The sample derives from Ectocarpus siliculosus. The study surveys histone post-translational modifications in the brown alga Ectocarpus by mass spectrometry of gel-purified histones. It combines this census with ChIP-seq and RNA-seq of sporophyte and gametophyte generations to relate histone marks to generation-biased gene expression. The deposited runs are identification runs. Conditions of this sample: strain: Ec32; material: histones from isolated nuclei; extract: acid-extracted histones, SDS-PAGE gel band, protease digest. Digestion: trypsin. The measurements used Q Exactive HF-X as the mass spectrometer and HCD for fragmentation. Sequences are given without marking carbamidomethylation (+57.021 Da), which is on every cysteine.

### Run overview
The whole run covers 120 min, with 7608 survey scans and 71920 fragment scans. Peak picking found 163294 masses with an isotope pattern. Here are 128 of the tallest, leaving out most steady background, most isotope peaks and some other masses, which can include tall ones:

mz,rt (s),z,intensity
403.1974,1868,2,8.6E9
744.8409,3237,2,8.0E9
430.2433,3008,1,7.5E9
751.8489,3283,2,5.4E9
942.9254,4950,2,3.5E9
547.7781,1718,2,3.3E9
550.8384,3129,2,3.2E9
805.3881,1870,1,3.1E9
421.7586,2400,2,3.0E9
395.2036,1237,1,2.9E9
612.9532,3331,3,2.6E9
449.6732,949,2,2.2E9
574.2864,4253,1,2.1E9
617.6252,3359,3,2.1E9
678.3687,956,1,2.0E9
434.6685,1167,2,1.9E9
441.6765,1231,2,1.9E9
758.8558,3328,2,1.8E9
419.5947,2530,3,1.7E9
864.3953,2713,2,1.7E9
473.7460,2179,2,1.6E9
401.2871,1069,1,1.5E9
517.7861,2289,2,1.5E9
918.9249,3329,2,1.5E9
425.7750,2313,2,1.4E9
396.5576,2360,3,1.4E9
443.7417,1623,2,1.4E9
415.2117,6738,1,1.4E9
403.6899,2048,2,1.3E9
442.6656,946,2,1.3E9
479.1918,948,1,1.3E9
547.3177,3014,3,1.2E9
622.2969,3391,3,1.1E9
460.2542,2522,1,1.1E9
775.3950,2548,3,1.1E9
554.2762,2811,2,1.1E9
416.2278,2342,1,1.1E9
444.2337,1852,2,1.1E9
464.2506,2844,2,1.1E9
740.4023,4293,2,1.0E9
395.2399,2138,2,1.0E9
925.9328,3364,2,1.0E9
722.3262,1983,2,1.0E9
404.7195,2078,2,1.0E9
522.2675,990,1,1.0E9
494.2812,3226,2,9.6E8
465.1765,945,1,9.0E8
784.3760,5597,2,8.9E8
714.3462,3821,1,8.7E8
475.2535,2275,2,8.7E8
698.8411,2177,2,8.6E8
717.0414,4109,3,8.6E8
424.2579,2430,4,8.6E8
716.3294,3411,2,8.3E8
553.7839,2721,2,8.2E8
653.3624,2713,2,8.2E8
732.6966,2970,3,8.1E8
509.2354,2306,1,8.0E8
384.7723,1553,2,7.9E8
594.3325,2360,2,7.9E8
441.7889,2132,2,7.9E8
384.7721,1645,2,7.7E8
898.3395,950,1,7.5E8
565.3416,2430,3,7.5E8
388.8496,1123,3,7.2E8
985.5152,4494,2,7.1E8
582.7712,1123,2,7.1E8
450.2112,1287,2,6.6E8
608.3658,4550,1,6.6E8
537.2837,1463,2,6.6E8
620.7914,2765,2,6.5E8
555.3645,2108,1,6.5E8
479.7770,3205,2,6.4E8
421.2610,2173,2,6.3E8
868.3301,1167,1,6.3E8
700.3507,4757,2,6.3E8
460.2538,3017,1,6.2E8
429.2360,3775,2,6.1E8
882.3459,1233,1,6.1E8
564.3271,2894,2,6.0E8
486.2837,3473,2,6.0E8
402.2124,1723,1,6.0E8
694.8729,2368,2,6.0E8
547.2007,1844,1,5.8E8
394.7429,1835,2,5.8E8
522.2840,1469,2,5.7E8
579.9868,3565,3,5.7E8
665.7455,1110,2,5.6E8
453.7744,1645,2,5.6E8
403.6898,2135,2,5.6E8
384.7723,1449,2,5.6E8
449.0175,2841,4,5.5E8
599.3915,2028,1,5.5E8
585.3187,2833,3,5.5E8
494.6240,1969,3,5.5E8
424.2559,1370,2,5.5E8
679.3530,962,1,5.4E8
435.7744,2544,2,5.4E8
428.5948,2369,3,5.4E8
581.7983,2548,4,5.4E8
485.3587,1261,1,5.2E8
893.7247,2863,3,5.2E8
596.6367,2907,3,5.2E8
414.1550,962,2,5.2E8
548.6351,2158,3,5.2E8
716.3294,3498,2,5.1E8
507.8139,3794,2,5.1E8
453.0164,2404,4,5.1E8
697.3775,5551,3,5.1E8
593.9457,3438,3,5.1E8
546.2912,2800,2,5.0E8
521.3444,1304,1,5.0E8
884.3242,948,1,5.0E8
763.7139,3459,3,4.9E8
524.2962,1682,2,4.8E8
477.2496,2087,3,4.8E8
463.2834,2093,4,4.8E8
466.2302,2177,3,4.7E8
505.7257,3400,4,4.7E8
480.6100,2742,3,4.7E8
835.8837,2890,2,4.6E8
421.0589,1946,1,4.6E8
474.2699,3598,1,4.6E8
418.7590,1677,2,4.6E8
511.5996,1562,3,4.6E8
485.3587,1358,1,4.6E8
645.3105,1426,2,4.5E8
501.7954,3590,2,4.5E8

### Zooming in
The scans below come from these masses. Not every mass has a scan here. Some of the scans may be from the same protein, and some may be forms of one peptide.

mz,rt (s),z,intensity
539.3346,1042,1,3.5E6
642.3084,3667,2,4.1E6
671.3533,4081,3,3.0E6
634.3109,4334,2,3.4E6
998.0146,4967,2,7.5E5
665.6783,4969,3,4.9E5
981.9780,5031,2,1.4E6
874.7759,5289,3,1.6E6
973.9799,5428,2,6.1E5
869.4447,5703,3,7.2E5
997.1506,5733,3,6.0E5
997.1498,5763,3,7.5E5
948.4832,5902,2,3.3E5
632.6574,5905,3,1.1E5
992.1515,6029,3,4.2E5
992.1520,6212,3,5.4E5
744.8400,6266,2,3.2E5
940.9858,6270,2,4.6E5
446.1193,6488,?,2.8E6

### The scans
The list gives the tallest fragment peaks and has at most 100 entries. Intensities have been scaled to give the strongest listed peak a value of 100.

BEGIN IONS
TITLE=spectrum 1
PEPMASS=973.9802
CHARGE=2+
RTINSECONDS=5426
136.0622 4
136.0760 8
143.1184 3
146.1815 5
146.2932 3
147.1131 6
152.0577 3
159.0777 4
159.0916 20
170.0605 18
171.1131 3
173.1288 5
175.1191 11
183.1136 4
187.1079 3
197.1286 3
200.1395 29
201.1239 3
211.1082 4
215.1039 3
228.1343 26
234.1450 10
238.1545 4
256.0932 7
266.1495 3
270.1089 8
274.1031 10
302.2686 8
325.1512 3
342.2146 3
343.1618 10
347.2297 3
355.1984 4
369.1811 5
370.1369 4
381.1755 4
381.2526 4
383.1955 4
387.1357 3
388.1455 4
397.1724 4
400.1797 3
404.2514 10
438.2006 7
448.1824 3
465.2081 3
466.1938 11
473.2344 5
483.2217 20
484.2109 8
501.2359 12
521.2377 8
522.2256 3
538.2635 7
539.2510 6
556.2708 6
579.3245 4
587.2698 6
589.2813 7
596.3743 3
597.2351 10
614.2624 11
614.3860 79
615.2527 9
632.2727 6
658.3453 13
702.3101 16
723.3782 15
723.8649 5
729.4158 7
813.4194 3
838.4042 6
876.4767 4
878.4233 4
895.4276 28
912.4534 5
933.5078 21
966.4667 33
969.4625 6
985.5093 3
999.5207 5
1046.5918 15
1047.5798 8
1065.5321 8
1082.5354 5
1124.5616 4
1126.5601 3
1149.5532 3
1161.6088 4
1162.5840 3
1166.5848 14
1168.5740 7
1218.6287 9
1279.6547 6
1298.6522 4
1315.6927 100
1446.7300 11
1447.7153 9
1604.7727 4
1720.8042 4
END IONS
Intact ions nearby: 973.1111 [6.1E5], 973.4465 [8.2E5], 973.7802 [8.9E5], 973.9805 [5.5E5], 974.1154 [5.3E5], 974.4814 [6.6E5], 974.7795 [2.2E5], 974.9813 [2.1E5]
Assignments: 147.1131 is y1 +K, 234.1450 is y2 +S, 347.2297 is y3 +L, 404.2514 is y4 +G, 614.3860 is y6 +PL, 729.4158 is y7 +D, 876.4767 is y8 +F, 933.5078 is y9 +G, 1046.5918 is y10 +I, 1161.6088 is y11 +D, 1218.6287 is y12 +G, 1315.6927 is y13 +P, 658.3453 is y13(2+), 1446.7300 is y14 +M, 723.8649 is y14(2+), 1604.7727 is y16 +GT, 228.1343 is b2 +NL, 343.1618 is b3 +D, 400.1797 is b4 +G, 501.2359 is b5 +T, 632.2727 is b6 +M, 596.3743 is y6-H2O, 1298.6522 is y13-NH3, 211.1082 is b2-NH3, 325.1512 is b3-H2O, 483.2217 is b5-H2O, 484.2109 is b5-NH3, 614.2624 is b6-H2O, 615.2527 is b6-NH3, 200.1395 is a2, 473.2344 is a5, 143.1184 is int(IG-CO), 159.0777 is int(GT), 171.1131 is int(IG), 173.1288 is int(LS-CO), 183.1136 is int(LS-H2O), 201.1239 is int(LS), 256.0932 is int(DGT-H2O), 270.1089 is int(PGD), 274.1031 is int(DGT), 381.2526 is int(PLGL), 383.1955 is int(PGDI)
Proposed peptides: {"NLDGTMPGDIGFDPLGLSK": "very strong"}
Protein: Light harvesting complex protein (LHCP49, D7G3A4)

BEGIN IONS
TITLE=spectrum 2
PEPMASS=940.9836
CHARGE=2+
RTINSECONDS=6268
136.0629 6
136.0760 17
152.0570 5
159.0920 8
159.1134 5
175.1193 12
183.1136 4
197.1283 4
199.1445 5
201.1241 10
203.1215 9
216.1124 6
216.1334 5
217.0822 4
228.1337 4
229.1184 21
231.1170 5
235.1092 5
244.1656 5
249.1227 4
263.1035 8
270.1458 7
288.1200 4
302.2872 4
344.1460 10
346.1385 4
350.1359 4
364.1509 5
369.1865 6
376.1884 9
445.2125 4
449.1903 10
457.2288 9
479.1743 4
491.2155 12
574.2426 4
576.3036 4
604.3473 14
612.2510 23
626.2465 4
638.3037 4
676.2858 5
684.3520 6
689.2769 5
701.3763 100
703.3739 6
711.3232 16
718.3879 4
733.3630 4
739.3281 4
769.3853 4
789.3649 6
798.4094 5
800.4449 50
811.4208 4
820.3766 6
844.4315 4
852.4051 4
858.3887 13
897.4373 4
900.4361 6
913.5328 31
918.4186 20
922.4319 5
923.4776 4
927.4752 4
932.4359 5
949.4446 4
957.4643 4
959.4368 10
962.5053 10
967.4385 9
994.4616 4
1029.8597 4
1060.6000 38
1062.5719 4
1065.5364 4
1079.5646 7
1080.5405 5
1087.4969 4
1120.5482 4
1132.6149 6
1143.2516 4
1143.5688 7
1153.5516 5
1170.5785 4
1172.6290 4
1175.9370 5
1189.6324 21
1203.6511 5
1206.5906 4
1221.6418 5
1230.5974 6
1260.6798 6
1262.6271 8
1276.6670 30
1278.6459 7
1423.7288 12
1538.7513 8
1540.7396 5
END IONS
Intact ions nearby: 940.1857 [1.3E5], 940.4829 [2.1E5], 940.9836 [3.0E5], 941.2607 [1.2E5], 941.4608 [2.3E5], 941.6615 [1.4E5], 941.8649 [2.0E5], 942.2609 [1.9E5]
Assignments: 175.1193 is y1 +R, 701.3763 is y7, 800.4449 is y8 +V, 913.5328 is y9 +I, 1060.6000 is y10 +F, 1189.6324 is y11 +E, 1423.7288 is y13 +FS, 1538.7513 is y14 +D, 229.1184 is b2 +ID, 457.2288 is b4 +ID, 820.3766 is b7 +FSE, 967.4385 is b8 +F, 1080.5405 is b9 +I, 1276.6670 is b11 +VP, 684.3520 is y7-NH3, 1172.6290 is y11-NH3, 703.3739 is y13-H2O(2+), 949.4446 is b8-H2O, 201.1241 is a2, 197.1283 is int(VP), 203.1215 is int(VM-CO), 217.0822 is int(SE), 231.1170 is int(VM), 235.1092 is int(FS), 263.1035 is int(DF), 344.1460 is int(DID), 346.1385 is int(FSE-H2O), 350.1359 is int(DFS), 364.1509 is int(FSE), 376.1884 is int(IDF), 479.1743 is int(DFSE), 491.2155 is int(DIDF)
Proposed peptides: {"IDIDFSEFIVPGAAVMR via the M+1 peak": "very strong"}
Protein: Light harvesting complex protein (LHCP49, D7G3A4)

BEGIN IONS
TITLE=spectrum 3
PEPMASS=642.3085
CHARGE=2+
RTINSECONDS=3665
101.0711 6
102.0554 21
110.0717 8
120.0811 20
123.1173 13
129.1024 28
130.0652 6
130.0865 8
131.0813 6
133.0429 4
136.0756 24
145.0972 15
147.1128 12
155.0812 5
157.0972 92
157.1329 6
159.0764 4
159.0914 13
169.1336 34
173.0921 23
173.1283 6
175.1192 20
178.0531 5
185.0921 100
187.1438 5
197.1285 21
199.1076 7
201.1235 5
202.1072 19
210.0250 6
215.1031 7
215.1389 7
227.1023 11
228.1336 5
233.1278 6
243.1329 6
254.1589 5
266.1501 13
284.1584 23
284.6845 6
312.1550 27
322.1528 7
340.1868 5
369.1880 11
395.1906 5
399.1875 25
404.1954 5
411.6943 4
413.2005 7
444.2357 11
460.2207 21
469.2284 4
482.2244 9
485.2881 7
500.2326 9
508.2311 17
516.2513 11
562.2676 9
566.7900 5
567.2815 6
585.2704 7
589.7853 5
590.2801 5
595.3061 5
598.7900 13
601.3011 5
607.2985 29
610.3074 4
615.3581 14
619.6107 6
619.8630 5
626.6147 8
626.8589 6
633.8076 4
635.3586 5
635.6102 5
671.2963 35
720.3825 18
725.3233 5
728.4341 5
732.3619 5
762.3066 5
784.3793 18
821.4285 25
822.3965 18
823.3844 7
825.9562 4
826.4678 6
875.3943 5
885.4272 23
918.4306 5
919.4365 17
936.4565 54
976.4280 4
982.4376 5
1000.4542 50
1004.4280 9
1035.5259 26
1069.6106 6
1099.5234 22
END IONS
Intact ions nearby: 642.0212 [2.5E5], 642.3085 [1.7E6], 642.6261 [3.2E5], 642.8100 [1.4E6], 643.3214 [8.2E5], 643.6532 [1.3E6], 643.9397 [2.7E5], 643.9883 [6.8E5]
Assignments: 175.1192 is y1 +R, 322.1528 is y2 +M[+15.9949], 508.2311 is y3 +W, 671.2963 is y4 +Y, 784.3793 is y5 +L, 885.4272 is y6 +T, 1000.4542 is y7 +D, 1099.5234 is y8 +V, 598.7900 is y9(2+) +P, 185.0921 is b2 +SP, 284.1584 is b3 +V, 399.1875 is b4 +D, 500.2326 is b5 +T, 444.2357 is y3-CH4SO, 607.2985 is y4-CH4SO, 720.3825 is y5-CH4SO, 821.4285 is y6-CH4SO, 936.4565 is y7-CH4SO, 982.4376 is y7-H2O, 1035.5259 is y8-CH4SO, 566.7900 is y9-CH4SO(2+), 589.7853 is y9-H2O(2+), 590.2801 is y9-NH3(2+), 266.1501 is b3-H2O, 482.2244 is b5-H2O, 595.3061 is b6-H2O, 157.0972 is a2, 610.3074 is precursor-CH4SO(2+), 312.1550 is int(PVD), 413.2005 is int(PVDT), 136.0756 is imm Y, 159.0914 is imm W
Proposed peptides: {"SPVDTLYWM[+15.9949]R": "very strong"}
Protein: Light harvesting complex protein (LHCP49, D7G3A4)

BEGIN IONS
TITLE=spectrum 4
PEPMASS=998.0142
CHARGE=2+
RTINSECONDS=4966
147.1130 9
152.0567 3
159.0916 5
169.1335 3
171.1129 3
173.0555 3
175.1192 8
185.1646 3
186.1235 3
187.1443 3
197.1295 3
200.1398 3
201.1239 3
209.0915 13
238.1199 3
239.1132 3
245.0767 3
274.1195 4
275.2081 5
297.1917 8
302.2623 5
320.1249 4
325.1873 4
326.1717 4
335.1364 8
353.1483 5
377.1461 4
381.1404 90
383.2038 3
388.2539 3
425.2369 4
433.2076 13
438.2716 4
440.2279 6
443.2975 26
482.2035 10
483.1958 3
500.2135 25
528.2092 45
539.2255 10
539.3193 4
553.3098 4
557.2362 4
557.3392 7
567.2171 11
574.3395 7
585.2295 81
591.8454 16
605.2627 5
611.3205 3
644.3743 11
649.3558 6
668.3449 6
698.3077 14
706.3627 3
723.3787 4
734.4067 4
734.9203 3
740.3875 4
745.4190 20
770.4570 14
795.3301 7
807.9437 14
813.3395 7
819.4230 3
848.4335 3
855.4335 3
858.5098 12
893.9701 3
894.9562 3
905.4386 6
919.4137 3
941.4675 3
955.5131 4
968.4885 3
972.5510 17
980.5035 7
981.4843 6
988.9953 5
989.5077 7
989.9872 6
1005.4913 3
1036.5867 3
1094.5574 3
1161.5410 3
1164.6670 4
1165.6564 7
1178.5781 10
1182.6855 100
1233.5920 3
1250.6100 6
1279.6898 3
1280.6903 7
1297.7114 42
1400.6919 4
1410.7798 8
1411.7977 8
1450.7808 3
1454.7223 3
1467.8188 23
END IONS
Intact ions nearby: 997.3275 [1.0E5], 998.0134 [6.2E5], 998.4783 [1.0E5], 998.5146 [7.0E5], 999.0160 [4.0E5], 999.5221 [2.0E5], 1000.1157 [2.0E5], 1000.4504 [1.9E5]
Assignments: 147.1130 is y1 +K, 275.2081 is y2 +K, 443.2975 is y4 +PA, 557.3392 is y5 +N, 644.3743 is y6 +S, 745.4190 is y7 +T, 858.5098 is y8 +L, 972.5510 is y9 +N, 1182.6855 is y11 +PL, 591.8454 is y11(2+), 1297.7114 is y12 +D, 649.3558 is y12(2+), 1410.7798 is y13 +L, 1467.8188 is y14 +G, 734.4067 is y14(2+), 807.9437 is y15(2+) +F, 893.9701 is y17(2+) +GD, 209.0915 is b2 +[-17.0265]-QP, 381.1404 is b4 +GD, 528.2092 is b5 +F, 585.2295 is b6 +G, 698.3077 is b7 +L, 813.3395 is b8 +D, 1250.6100 is b12, 955.5131 is y9-NH3, 1164.6670 is y11-H2O, 1165.6564 is y11-NH3, 1279.6898 is y12-H2O, 1280.6903 is y12-NH3, 1450.7808 is y14-NH3, 567.2171 is b6-H2O, 795.3301 is b8-H2O, 1233.5920 is b12-NH3, 238.1199 is a3, 353.1483 is a4, 500.2135 is a5, 557.2362 is a6, 988.9953 is precursor-H2O(2+), 989.5077 is precursor-NH3(2+), 171.1129 is int(GL), 173.0555 is int(GD), 200.1398 is int(AK), 297.1917 is int(PAK), 320.1249 is int(GDF), 325.1873 is int(PLN), 326.1717 is int(LDP), 377.1461 is int(GDFG), 433.2076 is int(DFGL), 438.2716 is int(PLNL), 539.3193 is int(PLNLT)
Proposed peptides: {"[-17.0265]-QPGDFGLDPLNLTSNPAKK": "very strong"}
Protein: Light harvesting complex protein (LHCP49, D7G3A4)

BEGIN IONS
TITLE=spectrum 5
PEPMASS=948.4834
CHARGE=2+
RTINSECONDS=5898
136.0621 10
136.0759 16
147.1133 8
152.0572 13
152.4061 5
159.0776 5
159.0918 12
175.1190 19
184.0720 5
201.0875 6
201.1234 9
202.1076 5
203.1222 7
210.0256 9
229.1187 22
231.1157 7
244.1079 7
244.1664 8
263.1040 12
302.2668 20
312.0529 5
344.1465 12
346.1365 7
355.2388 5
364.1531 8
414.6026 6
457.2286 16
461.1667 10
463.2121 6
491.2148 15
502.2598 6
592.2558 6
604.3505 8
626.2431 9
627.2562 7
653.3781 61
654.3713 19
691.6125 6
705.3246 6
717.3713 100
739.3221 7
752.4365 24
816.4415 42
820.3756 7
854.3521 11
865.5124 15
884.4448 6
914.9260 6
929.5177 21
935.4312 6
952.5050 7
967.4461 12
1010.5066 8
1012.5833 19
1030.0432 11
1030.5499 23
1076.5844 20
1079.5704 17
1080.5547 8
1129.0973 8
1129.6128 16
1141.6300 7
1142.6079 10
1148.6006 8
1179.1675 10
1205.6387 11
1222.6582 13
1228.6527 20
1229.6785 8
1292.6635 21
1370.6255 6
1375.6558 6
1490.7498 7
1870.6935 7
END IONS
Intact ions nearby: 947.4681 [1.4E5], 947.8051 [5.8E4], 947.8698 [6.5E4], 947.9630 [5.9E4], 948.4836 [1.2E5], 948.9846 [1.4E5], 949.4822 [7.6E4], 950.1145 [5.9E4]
Assignments: 175.1190 is y1 +R, 717.3713 is y7, 816.4415 is y8 +V, 929.5177 is y9 +I, 1076.5844 is y10 +F, 1205.6387 is y11 +E, 1292.6635 is y12 +S, 229.1187 is b2 +ID, 457.2286 is b4 +ID, 820.3756 is b7 +FSE, 967.4461 is b8 +F, 752.4365 is y8-CH4SO, 1141.6300 is y11-CH4SO, 201.1234 is a2, 344.1465 is int(DID), 364.1531 is int(FSE), 491.2148 is int(DIDF)
Proposed peptides: {"IDIDFSEFIVPGAAVM[+15.9949]R": "very strong"}
Protein: Light harvesting complex protein (LHCP49, D7G3A4)

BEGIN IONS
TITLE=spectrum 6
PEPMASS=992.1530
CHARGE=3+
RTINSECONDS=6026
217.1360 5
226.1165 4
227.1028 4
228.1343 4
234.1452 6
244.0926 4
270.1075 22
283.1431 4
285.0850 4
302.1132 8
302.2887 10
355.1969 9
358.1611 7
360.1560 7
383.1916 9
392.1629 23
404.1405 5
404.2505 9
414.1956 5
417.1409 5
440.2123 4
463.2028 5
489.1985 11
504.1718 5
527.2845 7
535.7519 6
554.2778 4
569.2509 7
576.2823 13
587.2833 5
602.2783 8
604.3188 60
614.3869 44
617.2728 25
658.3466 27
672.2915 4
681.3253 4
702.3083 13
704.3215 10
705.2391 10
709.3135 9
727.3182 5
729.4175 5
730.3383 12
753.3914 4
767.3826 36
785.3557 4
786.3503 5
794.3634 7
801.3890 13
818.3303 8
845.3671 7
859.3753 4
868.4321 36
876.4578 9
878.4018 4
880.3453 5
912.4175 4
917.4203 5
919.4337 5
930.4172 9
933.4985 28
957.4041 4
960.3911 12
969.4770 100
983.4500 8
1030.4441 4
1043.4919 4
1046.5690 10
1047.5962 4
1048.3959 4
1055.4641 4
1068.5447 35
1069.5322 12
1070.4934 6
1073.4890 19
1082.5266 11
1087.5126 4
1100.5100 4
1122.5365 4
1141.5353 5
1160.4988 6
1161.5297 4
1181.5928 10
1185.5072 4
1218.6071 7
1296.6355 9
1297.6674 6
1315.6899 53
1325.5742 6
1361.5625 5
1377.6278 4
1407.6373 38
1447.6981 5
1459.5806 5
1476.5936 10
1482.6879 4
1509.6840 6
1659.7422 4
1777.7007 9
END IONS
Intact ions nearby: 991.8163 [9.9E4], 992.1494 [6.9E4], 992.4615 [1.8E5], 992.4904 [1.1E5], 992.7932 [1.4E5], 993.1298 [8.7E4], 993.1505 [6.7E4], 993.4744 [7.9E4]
Assignments: 234.1452 is y2 +SK, 404.2505 is y4 +GL, 614.3869 is y6 +PL, 729.4175 is y7 +D, 933.4985 is y9 +GF, 1315.6899 is y13, 658.3466 is y13(2+), 576.2823 is b5, 801.3890 is b7 +PQ, 1141.5353 is b10 +PEN, 1297.6674 is y13-H2O, 1509.6840 is b14-H2O, 270.1075 is int(PGD), 360.1560 is int(FDP), 383.1916 is int(PGDI), 392.1629 is int(PFM[+15.9949]), 440.2123 is int(PGDIG), 587.2833 is int(PGDIGF), 617.2728 is int(PFM[+15.9949]PQ)
Proposed peptides: {"AIPFM[+15.9949]PQPENLDGTMPGDIGFDPLGLSK via the M+1 peak": "strong"}
Protein: Light harvesting complex protein (LHCP49, D7G3A4)

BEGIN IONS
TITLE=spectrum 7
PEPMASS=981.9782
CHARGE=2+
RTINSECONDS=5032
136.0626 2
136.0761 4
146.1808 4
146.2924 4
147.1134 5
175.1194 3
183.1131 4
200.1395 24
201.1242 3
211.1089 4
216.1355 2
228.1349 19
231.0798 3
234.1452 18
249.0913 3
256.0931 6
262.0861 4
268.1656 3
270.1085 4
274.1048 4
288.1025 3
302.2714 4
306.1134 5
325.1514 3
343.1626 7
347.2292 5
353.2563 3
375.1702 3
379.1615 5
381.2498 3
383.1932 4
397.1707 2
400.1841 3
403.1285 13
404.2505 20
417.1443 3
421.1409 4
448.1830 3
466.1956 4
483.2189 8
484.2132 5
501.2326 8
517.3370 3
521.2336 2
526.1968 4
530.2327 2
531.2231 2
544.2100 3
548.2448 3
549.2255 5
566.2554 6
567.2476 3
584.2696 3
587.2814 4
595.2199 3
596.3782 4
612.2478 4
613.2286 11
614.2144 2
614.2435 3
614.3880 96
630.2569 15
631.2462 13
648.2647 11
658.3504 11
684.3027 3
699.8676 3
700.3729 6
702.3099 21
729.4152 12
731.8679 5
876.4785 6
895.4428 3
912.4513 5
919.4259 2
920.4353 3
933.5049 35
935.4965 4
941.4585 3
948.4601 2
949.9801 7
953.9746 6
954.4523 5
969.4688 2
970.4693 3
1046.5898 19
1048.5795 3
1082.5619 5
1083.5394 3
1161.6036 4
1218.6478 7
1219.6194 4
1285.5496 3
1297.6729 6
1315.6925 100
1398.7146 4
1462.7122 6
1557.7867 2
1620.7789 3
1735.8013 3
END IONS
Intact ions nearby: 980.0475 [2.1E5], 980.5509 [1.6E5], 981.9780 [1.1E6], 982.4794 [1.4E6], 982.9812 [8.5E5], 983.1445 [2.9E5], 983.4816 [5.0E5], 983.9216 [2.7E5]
Against scan 1, the neutral mass is about 16.00 Da heavier. Recurring here: scan 1's y7, y8, y9, y10, y11, y12, y13 and y13(2+). Moved by the same mass, divided by the ion's charge: scan 1's b6 to 648.2647, y14 to 1462.7122, y14(2+) to 731.8679, y16 to 1620.7789.
Assignments: 147.1134 is y1 +K, 234.1452 is y2 +S, 347.2292 is y3 +L, 404.2505 is y4 +G, 517.3370 is y5 +L, 614.3880 is y6 +P, 729.4152 is y7 +D, 876.4785 is y8 +F, 933.5049 is y9 +G, 1046.5898 is y10 +I, 1161.6036 is y11 +D, 1218.6478 is y12 +G, 1315.6925 is y13 +P, 658.3504 is y13(2+), 1462.7122 is y14 +M[+15.9949], 731.8679 is y14(2+), 1620.7789 is y16 +GT, 1735.8013 is y17 +D, 228.1349 is b2 +NL, 343.1626 is b3 +D, 400.1841 is b4 +G, 501.2326 is b5 +T, 648.2647 is b6 +M[+15.9949], 216.1355 is y2-H2O, 596.3782 is y6-H2O, 1297.6729 is y13-H2O, 699.8676 is y14-CH4SO(2+), 211.1089 is b2-NH3, 325.1514 is b3-H2O, 483.2189 is b5-H2O, 584.2696 is b6-CH4SO, 630.2569 is b6-H2O, 631.2462 is b6-NH3, 200.1395 is a2, 949.9801 is precursor-CH4SO(2+), 183.1131 is int(LS-H2O), 201.1242 is int(LS), 231.0798 is int(TM[+15.9949]-H2O), 249.0913 is int(TM[+15.9949]), 256.0931 is int(DGT-H2O), 268.1656 is int(PLG), 270.1085 is int(PGD), 274.1048 is int(DGT), 288.1025 is int(GTM[+15.9949]-H2O), 306.1134 is int(GTM[+15.9949]), 381.2498 is int(PLGL), 383.1932 is int(PGDI), 417.1443 is int(M[+15.9949]PGD), 421.1409 is int(DGTM[+15.9949]), 587.2814 is int(PGDIGF)
Proposed peptides: {"NLDGTM[+15.9949]PGDIGFDPLGLSK": "very strong"}
Protein: Light harvesting complex protein (LHCP49, D7G3A4)

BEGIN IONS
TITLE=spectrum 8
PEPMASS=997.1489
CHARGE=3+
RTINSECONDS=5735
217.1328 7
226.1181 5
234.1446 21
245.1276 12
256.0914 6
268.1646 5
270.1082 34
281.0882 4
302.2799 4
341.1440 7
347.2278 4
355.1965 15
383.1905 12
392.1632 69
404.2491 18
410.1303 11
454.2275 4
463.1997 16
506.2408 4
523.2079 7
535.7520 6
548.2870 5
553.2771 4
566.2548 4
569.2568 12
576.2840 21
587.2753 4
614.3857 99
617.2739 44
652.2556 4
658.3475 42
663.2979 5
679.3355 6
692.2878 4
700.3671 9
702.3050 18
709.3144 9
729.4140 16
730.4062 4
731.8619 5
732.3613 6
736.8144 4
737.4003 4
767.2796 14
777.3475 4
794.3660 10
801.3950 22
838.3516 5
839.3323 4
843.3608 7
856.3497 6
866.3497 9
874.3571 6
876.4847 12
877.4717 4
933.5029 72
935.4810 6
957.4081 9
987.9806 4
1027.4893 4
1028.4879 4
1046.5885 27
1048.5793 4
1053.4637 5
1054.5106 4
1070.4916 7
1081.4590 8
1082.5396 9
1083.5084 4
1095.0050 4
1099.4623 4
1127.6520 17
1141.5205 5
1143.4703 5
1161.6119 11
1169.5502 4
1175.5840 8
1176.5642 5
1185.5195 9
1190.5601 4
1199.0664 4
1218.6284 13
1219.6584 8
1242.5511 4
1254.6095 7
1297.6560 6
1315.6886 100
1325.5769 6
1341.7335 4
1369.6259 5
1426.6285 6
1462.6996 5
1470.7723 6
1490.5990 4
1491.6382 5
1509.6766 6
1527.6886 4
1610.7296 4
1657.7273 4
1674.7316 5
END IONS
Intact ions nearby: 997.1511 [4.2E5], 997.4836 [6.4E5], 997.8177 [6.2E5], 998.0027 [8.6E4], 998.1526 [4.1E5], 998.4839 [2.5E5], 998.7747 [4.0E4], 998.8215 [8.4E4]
Relative to scan 7, this peptide measures about 1026.48 Da heavier. Recurring here: scan 7's y9, y10, y11, y12, y13, y13(2+), y14 and y14(2+). Shifted by that mass: that scan's b2 to 1254.6095 (b11 here), b3 to 1369.6259 (b12 here), b5 to 1527.6886 (b14 here), b6 to 1674.7316 (b15 here).
Assignments: 234.1446 is y2 +SK, 347.2278 is y3 +L, 404.2491 is y4 +G, 614.3857 is y6 +PL, 729.4140 is y7 +D, 876.4847 is y8 +F, 933.5029 is y9 +G, 1046.5885 is y10 +I, 1161.6119 is y11 +D, 1218.6284 is y12 +G, 1315.6886 is y13 +P, 658.3475 is y13(2+), 1462.6996 is y14 +M[+15.9949], 731.8619 is y14(2+), 1095.0050 is y21(2+), 576.2840 is b5, 801.3950 is b7 +PQ, 1027.4893 is b9 +PE, 1141.5205 is b10 +N, 1254.6095 is b11 +L, 1369.6259 is b12 +D, 1527.6886 is b14 +GT, 1674.7316 is b15 +M[+15.9949], 1297.6560 is y13-H2O, 1199.0664 is y23-NH3(2+), 737.4003 is b7-CH4SO, 1509.6766 is b14-H2O, 1657.7273 is b15-NH3, 548.2870 is a5, 217.1328 is int(PF-CO), 226.1181 is int(PQ), 245.1276 is int(PF), 268.1646 is int(PLG), 270.1082 is int(PGD), 341.1440 is int(PEN), 383.1905 is int(PGDI), 392.1632 is int(PFM[+15.9949]), 454.2275 is int(PENL), 566.2548 is int(PQPEN), 569.2568 is int(PENLD), 617.2739 is int(PFM[+15.9949]PQ), 679.3355 is int(PQPENL), 732.3613 is y14(2+) isotope, 1028.4879 is b9 isotope
Proposed peptides: {"AIPFM[+15.9949]PQPENLDGTM[+15.9949]PGDIGFDPLGLSK": "very strong"}
Protein: Light harvesting complex protein (LHCP49, D7G3A4)

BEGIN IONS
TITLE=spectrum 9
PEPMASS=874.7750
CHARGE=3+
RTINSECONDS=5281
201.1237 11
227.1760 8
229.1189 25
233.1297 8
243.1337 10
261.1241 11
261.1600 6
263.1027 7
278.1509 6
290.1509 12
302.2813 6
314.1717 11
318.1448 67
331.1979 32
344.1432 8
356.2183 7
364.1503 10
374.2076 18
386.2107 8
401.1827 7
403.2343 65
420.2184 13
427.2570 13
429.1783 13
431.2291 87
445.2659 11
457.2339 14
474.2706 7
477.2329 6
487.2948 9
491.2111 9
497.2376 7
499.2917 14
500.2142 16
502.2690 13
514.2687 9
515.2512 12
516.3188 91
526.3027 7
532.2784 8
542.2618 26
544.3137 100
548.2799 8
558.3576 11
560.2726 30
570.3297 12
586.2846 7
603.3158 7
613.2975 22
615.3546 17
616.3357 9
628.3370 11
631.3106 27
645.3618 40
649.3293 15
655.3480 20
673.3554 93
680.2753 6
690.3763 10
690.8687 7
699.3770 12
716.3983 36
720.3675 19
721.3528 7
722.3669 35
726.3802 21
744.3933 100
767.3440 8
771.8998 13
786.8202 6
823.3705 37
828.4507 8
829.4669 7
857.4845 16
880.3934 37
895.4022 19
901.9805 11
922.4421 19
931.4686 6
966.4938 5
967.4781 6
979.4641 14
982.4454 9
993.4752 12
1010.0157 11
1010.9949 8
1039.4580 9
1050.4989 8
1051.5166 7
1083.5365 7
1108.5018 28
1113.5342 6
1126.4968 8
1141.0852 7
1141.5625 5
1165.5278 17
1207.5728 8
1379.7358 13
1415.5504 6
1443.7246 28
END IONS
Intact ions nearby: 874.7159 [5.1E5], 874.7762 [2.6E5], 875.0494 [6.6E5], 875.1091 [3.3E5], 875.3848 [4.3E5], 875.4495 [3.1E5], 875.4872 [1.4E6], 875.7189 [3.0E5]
Against scan 5, the neutral mass is about 726.35 Da heavier. Shared peaks include that scan's b2 and b4. Moved by the same mass: scan 5's y7 to 1443.7246 (y14 here).
Assignments: 331.1979 is y3 +PSK, 487.2948 is y5 +GV, 616.3357 is y6 +E, 1443.7246 is y14, 722.3669 is y14(2+), 771.8998 is y15(2+) +V, 828.4507 is y16(2+) +I, 901.9805 is y17(2+) +F, 966.4938 is y18(2+) +E, 1010.0157 is y19(2+) +S, 1083.5365 is y20(2+) +F, 229.1189 is b2 +ID, 457.2339 is b4 +ID, 314.1717 is y3-NH3, 1379.7358 is y14-CH4SO, 586.2846 is b5-H2O, 201.1237 is a2
Proposed peptides: {"IDIDFSEFIVPGAAVM[+15.9949]REEGVPSK": "strong"}
Protein: Light harvesting complex protein (LHCP49, D7G3A4)

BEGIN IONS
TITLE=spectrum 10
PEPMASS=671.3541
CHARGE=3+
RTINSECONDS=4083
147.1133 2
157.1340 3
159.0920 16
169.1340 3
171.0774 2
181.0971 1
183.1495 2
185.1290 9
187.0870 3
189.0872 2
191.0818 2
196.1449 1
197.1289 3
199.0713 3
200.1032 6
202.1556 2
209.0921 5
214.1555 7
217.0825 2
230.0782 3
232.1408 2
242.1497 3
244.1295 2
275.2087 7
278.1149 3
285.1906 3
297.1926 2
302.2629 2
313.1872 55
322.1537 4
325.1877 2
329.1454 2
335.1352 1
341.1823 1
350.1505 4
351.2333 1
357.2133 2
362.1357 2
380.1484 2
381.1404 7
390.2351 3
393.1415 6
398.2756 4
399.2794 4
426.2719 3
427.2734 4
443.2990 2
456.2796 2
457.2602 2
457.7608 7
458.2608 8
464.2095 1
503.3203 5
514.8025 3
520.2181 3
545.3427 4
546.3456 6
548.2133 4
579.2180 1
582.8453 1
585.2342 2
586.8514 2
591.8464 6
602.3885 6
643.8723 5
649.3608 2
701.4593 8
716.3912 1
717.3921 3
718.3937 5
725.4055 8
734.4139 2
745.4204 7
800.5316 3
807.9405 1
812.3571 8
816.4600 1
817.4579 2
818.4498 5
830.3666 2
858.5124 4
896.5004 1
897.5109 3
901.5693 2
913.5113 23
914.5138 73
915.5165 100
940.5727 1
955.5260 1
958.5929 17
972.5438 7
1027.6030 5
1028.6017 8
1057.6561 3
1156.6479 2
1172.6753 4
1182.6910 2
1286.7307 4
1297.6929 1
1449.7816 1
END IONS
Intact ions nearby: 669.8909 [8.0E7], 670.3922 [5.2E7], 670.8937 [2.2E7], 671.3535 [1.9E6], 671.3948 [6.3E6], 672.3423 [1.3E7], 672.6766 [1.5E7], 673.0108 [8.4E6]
Against scan 4, the neutral mass is about 17.03 Da heavier. Recurring here: scan 4's y7, y8, y9, y11, y11(2+), y12(2+), y14(2+) and y15(2+). Moved by the same mass: scan 4's b8 to 830.3666.
Assignments: 147.1133 is y1 +K, 275.2087 is y2 +K, 443.2990 is y4 +PA, 745.4204 is y7 +TSN, 858.5124 is y8 +L, 972.5438 is y9 +N, 1182.6910 is y11 +PL, 591.8464 is y11(2+), 649.3608 is y12(2+) +D, 734.4139 is y14(2+) +GL, 807.9405 is y15(2+) +F, 830.3666 is b8, 426.2719 is y4-NH3, 955.5260 is y9-NH3, 582.8453 is y11-H2O(2+), 725.4055 is y14-H2O(2+), 209.0921 is b2-NH3, 381.1404 is b4-NH3, 585.2342 is b6-NH3, 812.3571 is b8-H2O
Proposed peptides: {"QPGDFGLDPLNLTSNPAKK": "strong"}
Protein: Light harvesting complex protein (LHCP49, D7G3A4)
Likely also present: ESYWYNDVGTVVVIDKK (3+), giving 217.0825 is b2, 380.1484 is b3, 390.2351 is y3, 503.3203 is y4, 602.3885 is y5, 701.4593 is y6, 800.5316 is y7, 901.5693 is y8, 958.5929 is y9, 1286.7307 is y12

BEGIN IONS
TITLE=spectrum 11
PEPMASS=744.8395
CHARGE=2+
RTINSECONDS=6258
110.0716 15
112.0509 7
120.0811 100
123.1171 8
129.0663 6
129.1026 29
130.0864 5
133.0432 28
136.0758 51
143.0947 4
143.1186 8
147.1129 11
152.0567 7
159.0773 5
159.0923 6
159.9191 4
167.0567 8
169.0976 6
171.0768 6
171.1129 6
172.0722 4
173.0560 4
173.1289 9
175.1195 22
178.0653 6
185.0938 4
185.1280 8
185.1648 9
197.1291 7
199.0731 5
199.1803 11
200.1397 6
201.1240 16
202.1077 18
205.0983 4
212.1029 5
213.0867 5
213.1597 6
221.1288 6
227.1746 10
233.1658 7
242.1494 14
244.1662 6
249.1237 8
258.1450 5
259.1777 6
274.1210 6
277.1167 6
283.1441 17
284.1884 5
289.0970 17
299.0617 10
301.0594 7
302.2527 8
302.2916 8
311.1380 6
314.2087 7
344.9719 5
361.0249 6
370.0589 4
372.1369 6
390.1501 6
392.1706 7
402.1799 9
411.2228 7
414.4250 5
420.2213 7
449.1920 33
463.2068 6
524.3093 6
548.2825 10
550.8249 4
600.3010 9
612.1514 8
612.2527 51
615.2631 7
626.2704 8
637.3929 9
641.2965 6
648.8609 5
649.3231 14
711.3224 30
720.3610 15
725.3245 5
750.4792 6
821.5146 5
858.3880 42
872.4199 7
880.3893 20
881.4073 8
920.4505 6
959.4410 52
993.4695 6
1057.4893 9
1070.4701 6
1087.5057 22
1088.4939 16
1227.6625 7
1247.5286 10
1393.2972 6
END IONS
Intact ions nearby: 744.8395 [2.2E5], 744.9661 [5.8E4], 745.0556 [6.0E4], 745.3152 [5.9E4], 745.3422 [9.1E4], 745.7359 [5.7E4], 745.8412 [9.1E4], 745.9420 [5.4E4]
Assignments: no assignments
Proposed peptides: not identified

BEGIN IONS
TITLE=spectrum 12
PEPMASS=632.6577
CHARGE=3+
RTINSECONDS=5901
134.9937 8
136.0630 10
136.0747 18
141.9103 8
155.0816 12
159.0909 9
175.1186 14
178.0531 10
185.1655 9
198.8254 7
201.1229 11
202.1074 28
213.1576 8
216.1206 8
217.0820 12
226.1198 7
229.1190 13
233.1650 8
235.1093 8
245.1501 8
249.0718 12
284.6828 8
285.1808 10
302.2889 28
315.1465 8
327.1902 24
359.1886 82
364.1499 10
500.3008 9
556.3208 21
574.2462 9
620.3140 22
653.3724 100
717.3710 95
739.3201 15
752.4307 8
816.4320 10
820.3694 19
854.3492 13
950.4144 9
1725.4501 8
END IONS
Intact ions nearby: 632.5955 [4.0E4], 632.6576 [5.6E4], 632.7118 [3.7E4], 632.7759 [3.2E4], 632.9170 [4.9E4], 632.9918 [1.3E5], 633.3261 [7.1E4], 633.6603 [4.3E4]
Same neutral mass as scan 5, at another charge and at about the same time. The peaks in common include that scan's b2, b7, y1, y7 and y8.
Assignments: 175.1186 is y1 +R, 620.3140 is y6, 717.3710 is y7 +P, 359.1886 is y7(2+), 816.4320 is y8 +V, 229.1190 is b2 +ID, 820.3694 is b7, 556.3208 is y6-CH4SO, 653.3724 is y7-CH4SO, 327.1902 is y7-CH4SO(2+), 201.1229 is a2, 226.1198 is int(PGA), 364.1499 is int(FSE)
Proposed peptides: {"IDIDFSEFIVPGAAVM[+15.9949]R": "strong"}
Protein: Light harvesting complex protein (LHCP49, D7G3A4)

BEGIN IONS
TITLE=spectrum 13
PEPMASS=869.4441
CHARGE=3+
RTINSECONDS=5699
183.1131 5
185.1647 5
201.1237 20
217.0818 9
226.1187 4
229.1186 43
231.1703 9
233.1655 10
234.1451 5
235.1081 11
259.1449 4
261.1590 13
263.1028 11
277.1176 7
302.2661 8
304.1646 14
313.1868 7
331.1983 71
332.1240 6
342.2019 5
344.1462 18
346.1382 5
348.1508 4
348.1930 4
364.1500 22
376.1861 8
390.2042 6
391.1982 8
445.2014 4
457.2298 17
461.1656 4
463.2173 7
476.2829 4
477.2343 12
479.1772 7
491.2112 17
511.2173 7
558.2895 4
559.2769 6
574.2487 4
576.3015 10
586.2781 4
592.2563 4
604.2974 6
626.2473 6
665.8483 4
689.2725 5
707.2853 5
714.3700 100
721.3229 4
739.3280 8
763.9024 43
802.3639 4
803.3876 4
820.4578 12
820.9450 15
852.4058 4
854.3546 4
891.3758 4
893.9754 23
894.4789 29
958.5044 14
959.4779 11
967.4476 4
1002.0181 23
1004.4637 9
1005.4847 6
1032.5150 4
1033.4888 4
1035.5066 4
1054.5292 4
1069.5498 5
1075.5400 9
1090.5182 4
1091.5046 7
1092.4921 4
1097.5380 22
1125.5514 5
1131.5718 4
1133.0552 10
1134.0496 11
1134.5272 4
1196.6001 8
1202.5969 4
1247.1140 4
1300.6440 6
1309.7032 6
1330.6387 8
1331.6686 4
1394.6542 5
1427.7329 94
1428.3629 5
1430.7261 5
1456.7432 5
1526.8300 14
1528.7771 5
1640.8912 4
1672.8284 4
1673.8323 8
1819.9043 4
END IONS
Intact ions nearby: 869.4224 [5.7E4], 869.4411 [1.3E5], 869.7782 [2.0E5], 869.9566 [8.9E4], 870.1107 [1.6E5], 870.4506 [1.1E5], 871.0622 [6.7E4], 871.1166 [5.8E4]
Relative to scan 9, this peptide measures about 15.99 Da lighter. Shared peaks include that scan's b2, b4 and y3. Moved by the same mass, divided by the ion's charge: that scan's y14 to 1427.7329, y14(2+) to 714.3700, y15(2+) to 763.9024, y16(2+) to 820.4578, y17(2+) to 893.9754.
Assignments: 234.1451 is y2 +SK, 331.1983 is y3 +P, 1032.5150 is y9, 1131.5718 is y10 +V, 665.8483 is y13(2+) +GAA, 1427.7329 is y14 +P, 714.3700 is y14(2+), 763.9024 is y15(2+) +V, 820.4578 is y16(2+) +I, 893.9754 is y17(2+) +F, 958.5044 is y18(2+) +E, 1002.0181 is y19(2+) +S, 1075.5400 is y20(2+) +F, 1133.0552 is y21(2+) +D, 1247.1140 is y23(2+) +DI, 229.1186 is b2 +ID, 342.2019 is b3 +I, 457.2298 is b4 +D, 604.2974 is b5 +F, 967.4476 is b8 +SEF, 313.1868 is y3-H2O, 586.2781 is b5-H2O, 802.3639 is b7-H2O, 201.1237 is a2, 576.3015 is a5, 217.0818 is int(SE), 226.1187 is int(PGA), 233.1655 is int(FI-CO), 235.1081 is int(FS), 261.1590 is int(FI), 263.1028 is int(DF), 277.1176 is int(EF), 344.1462 is int(DID), 346.1382 is int(FSE-H2O), 364.1500 is int(FSE), 376.1861 is int(IDF), 390.2042 is int(EFI), 463.2173 is int(IDFS), 477.2343 is int(SEFI), 479.1772 is int(DFSE), 491.2112 is int(DIDF), 511.2173 is int(FSEF), 894.4789 is y17(2+) isotope
Proposed peptides: {"IDIDFSEFIVPGAAVMREEGVPSK": "very strong"}
Protein: Light harvesting complex protein (LHCP49, D7G3A4)

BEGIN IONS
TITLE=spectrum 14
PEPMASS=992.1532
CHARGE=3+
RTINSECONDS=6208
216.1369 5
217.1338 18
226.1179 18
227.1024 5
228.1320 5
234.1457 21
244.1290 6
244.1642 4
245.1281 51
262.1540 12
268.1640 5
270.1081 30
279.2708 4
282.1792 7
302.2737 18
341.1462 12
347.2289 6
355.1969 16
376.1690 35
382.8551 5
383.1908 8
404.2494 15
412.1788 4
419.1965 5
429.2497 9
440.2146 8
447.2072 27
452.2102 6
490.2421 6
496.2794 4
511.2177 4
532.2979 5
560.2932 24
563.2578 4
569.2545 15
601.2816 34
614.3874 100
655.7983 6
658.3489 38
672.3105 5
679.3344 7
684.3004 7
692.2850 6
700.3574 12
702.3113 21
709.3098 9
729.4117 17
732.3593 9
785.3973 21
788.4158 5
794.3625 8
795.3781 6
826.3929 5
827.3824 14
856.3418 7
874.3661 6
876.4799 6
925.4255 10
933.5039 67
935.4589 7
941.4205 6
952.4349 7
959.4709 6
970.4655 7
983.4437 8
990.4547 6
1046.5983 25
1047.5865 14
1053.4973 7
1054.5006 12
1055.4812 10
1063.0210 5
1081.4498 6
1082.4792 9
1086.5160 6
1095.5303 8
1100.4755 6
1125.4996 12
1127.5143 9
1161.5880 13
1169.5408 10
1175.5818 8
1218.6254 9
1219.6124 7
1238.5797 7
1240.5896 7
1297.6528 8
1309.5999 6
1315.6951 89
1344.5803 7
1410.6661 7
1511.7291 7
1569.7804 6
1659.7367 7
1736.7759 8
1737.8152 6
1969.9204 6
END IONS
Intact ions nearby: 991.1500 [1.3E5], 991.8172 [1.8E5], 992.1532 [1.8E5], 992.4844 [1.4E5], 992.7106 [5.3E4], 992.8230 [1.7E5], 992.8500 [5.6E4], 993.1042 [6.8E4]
Assignments: 234.1457 is y2 +SK, 347.2289 is y3 +L, 404.2494 is y4 +G, 614.3874 is y6 +PL, 729.4117 is y7 +D, 876.4799 is y8 +F, 933.5039 is y9 +G, 1046.5983 is y10 +I, 1218.6254 is y12 +GD, 1315.6951 is y13 +P, 658.3489 is y13(2+), 282.1792 is b3 +AIP, 429.2497 is b4 +F, 560.2932 is b5 +M, 785.3973 is b7 +PQ, 1410.6661 is b13, 1511.7291 is b14 +T, 216.1369 is y2-H2O, 1297.6528 is y13-H2O, 1086.5160 is y21-NH3(2+), 1737.8152 is b16-H2O, 532.2979 is a5, 268.1640 is int(PLG), 270.1081 is int(PGD), 341.1462 is int(PEN), 376.1690 is int(PFM), 383.1908 is int(PGDI), 440.2146 is int(PGDIG), 569.2545 is int(PENLD), 601.2816 is int(PFMPQ)
Proposed peptides: {"AIPFMPQPENLDGTM[+15.9949]PGDIGFDPLGLSK via the M+1 peak": "very strong"}
Protein: Light harvesting complex protein (LHCP49, D7G3A4)

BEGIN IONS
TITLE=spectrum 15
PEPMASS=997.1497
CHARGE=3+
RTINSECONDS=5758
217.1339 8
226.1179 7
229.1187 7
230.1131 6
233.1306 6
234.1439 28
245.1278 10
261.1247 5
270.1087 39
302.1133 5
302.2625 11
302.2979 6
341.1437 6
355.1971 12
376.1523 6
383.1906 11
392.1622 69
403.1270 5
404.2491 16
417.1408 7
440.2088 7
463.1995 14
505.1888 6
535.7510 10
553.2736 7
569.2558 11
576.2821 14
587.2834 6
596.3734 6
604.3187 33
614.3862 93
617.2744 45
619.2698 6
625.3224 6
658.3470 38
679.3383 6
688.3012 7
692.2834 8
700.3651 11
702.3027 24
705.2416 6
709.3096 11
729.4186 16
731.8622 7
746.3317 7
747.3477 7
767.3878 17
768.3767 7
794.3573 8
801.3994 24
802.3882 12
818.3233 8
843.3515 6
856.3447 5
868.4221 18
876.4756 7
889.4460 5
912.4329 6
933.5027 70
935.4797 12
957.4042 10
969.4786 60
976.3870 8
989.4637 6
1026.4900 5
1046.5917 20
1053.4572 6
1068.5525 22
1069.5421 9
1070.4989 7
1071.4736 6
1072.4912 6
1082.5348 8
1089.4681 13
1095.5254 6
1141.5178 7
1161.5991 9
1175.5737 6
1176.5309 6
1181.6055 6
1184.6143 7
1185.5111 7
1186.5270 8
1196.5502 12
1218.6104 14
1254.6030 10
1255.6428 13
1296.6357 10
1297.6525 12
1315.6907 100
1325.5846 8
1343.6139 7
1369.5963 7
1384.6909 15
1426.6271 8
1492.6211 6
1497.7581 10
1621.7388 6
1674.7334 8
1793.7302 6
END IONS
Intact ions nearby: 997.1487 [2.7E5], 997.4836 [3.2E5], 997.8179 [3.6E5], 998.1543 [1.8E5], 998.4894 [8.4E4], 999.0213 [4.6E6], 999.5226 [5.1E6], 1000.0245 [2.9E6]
Same precursor as scan 8 and at about the same time. Recurring here: that scan's y7, y8, y9, y10, y11, y13, y13(2+) and y14(2+).
Assignments: 234.1439 is y2 +SK, 404.2491 is y4 +GL, 614.3862 is y6 +PL, 729.4186 is y7 +D, 876.4756 is y8 +F, 933.5027 is y9 +G, 1046.5917 is y10 +I, 1161.5991 is y11 +D, 1315.6907 is y13 +PG, 658.3470 is y13(2+), 731.8622 is y14(2+) +M[+15.9949], 868.4221 is y17(2+) +DGT, 576.2821 is b5, 801.3994 is b7 +PQ, 1141.5178 is b10 +PEN, 1254.6030 is b11 +L, 1674.7334 is b15, 596.3734 is y6-H2O, 802.3882 is y16-NH3(2+), 270.1087 is int(PGD), 302.1133 is int(M[+15.9949]PG), 341.1437 is int(PEN), 383.1906 is int(PGDI), 392.1622 is int(PFM[+15.9949]), 417.1408 is int(M[+15.9949]PGD), 569.2558 is int(PENLD), 587.2834 is int(PGDIGF), 617.2744 is int(PFM[+15.9949]PQ), 679.3383 is int(PQPENL)
Proposed peptides: {"AIPFM[+15.9949]PQPENLDGTM[+15.9949]PGDIGFDPLGLSK": "very strong"}
Protein: Light harvesting complex protein (LHCP49, D7G3A4)

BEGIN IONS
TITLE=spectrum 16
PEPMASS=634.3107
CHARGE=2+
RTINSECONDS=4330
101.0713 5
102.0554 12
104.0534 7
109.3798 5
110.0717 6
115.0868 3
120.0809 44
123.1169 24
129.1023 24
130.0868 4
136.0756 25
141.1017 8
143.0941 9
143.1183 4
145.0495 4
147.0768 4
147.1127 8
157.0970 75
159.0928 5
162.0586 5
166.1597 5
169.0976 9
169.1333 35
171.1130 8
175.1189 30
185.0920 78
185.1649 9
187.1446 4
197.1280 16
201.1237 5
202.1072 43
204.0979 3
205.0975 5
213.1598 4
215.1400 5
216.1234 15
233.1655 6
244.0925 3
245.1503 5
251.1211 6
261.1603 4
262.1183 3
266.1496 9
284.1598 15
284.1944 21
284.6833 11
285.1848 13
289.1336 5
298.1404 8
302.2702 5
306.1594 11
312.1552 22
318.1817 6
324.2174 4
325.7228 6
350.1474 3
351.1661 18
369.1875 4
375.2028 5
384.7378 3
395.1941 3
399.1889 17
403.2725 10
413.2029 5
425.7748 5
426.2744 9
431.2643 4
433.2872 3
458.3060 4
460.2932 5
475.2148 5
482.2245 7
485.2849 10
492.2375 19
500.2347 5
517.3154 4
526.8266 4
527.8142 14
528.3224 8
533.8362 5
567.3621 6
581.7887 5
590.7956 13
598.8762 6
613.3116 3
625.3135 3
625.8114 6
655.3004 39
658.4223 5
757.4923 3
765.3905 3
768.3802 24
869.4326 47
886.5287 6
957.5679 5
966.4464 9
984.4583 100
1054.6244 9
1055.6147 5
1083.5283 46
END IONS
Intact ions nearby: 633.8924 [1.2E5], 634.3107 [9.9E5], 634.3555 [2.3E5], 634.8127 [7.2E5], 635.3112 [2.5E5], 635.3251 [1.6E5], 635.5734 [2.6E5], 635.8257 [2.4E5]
Against scan 3, this peptide measures about 16.00 Da lighter. Recurring here: scan 3's b2, b3, b4, b5 and y1. Moved by the same mass: scan 3's y2 to 306.1594, y3 to 492.2375, y4 to 655.3004, y5 to 768.3802, y6 to 869.4326.
Assignments: 175.1189 is y1 +R, 306.1594 is y2 +M, 492.2375 is y3 +W, 655.3004 is y4 +Y, 768.3802 is y5 +L, 869.4326 is y6 +T, 984.4583 is y7 +D, 1083.5283 is y8 +V, 590.7956 is y9(2+) +P, 185.0920 is b2 +SP, 284.1598 is b3 +V, 399.1889 is b4 +D, 500.2347 is b5 +T, 289.1336 is y2-NH3, 475.2148 is y3-NH3, 966.4464 is y7-H2O, 581.7887 is y9-H2O(2+), 266.1496 is b3-H2O, 482.2245 is b5-H2O, 157.0970 is a2, 169.1333 is int(PV-CO), 187.1446 is int(TL-CO), 197.1280 is int(PV), 215.1400 is int(TL), 312.1552 is int(PVD), 350.1474 is int(YW), 413.2029 is int(PVDT), 104.0534 is imm M, 136.0756 is imm Y, 159.0928 is imm W
Proposed peptides: {"SPVDTLYWMR": "very strong"}
Protein: Light harvesting complex protein (LHCP49, D7G3A4)
Likely also present: IVPAEVTVGLLR (2+), giving 213.1598 is b2, 458.3060 is y4, 658.4223 is y6, 757.4923 is y7, 886.5287 is y8, 957.5679 is y9, 1054.6244 is y10

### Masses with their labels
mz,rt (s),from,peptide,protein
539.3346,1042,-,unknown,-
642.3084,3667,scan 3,SPVDTLYWM[+15.9949]R,LHCP49
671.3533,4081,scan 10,QPGDFGLDPLNLTSNPAKK,LHCP49
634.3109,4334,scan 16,SPVDTLYWMR,LHCP49
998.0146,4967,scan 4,[-17.0265]-QPGDFGLDPLNLTSNPAKK,LHCP49
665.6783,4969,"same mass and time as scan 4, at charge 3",[-17.0265]-QPGDFGLDPLNLTSNPAKK,LHCP49
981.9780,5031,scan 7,NLDGTM[+15.9949]PGDIGFDPLGLSK,LHCP49
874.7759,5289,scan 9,IDIDFSEFIVPGAAVM[+15.9949]REEGVPSK,LHCP49
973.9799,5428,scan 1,NLDGTMPGDIGFDPLGLSK,LHCP49
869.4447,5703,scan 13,IDIDFSEFIVPGAAVMREEGVPSK,LHCP49
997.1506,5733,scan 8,AIPFM[+15.9949]PQPENLDGTM[+15.9949]PGDIGFDPLGLSK,LHCP49
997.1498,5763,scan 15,AIPFM[+15.9949]PQPENLDGTM[+15.9949]PGDIGFDPLGLSK,LHCP49
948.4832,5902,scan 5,IDIDFSEFIVPGAAVM[+15.9949]R,LHCP49
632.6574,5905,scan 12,IDIDFSEFIVPGAAVM[+15.9949]R,LHCP49
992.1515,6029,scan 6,AIPFM[+15.9949]PQPENLDGTMPGDIGFDPLGLSK via the M+1 peak,LHCP49
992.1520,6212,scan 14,AIPFMPQPENLDGTM[+15.9949]PGDIGFDPLGLSK via the M+1 peak,LHCP49
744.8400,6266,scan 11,unknown,-
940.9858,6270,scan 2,IDIDFSEFIVPGAAVMR via the M+1 peak,LHCP49
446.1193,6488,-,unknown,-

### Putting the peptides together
- Scans 1, 2, 3, 4, 5, 6, 7, 8, 9, 10, 12, 13, 14, 15 and 16: 6 peptides of Light harvesting complex protein (LHCP49, D7G3A4). These scans cover residues 42-103 and 181-199 of its 236 residues.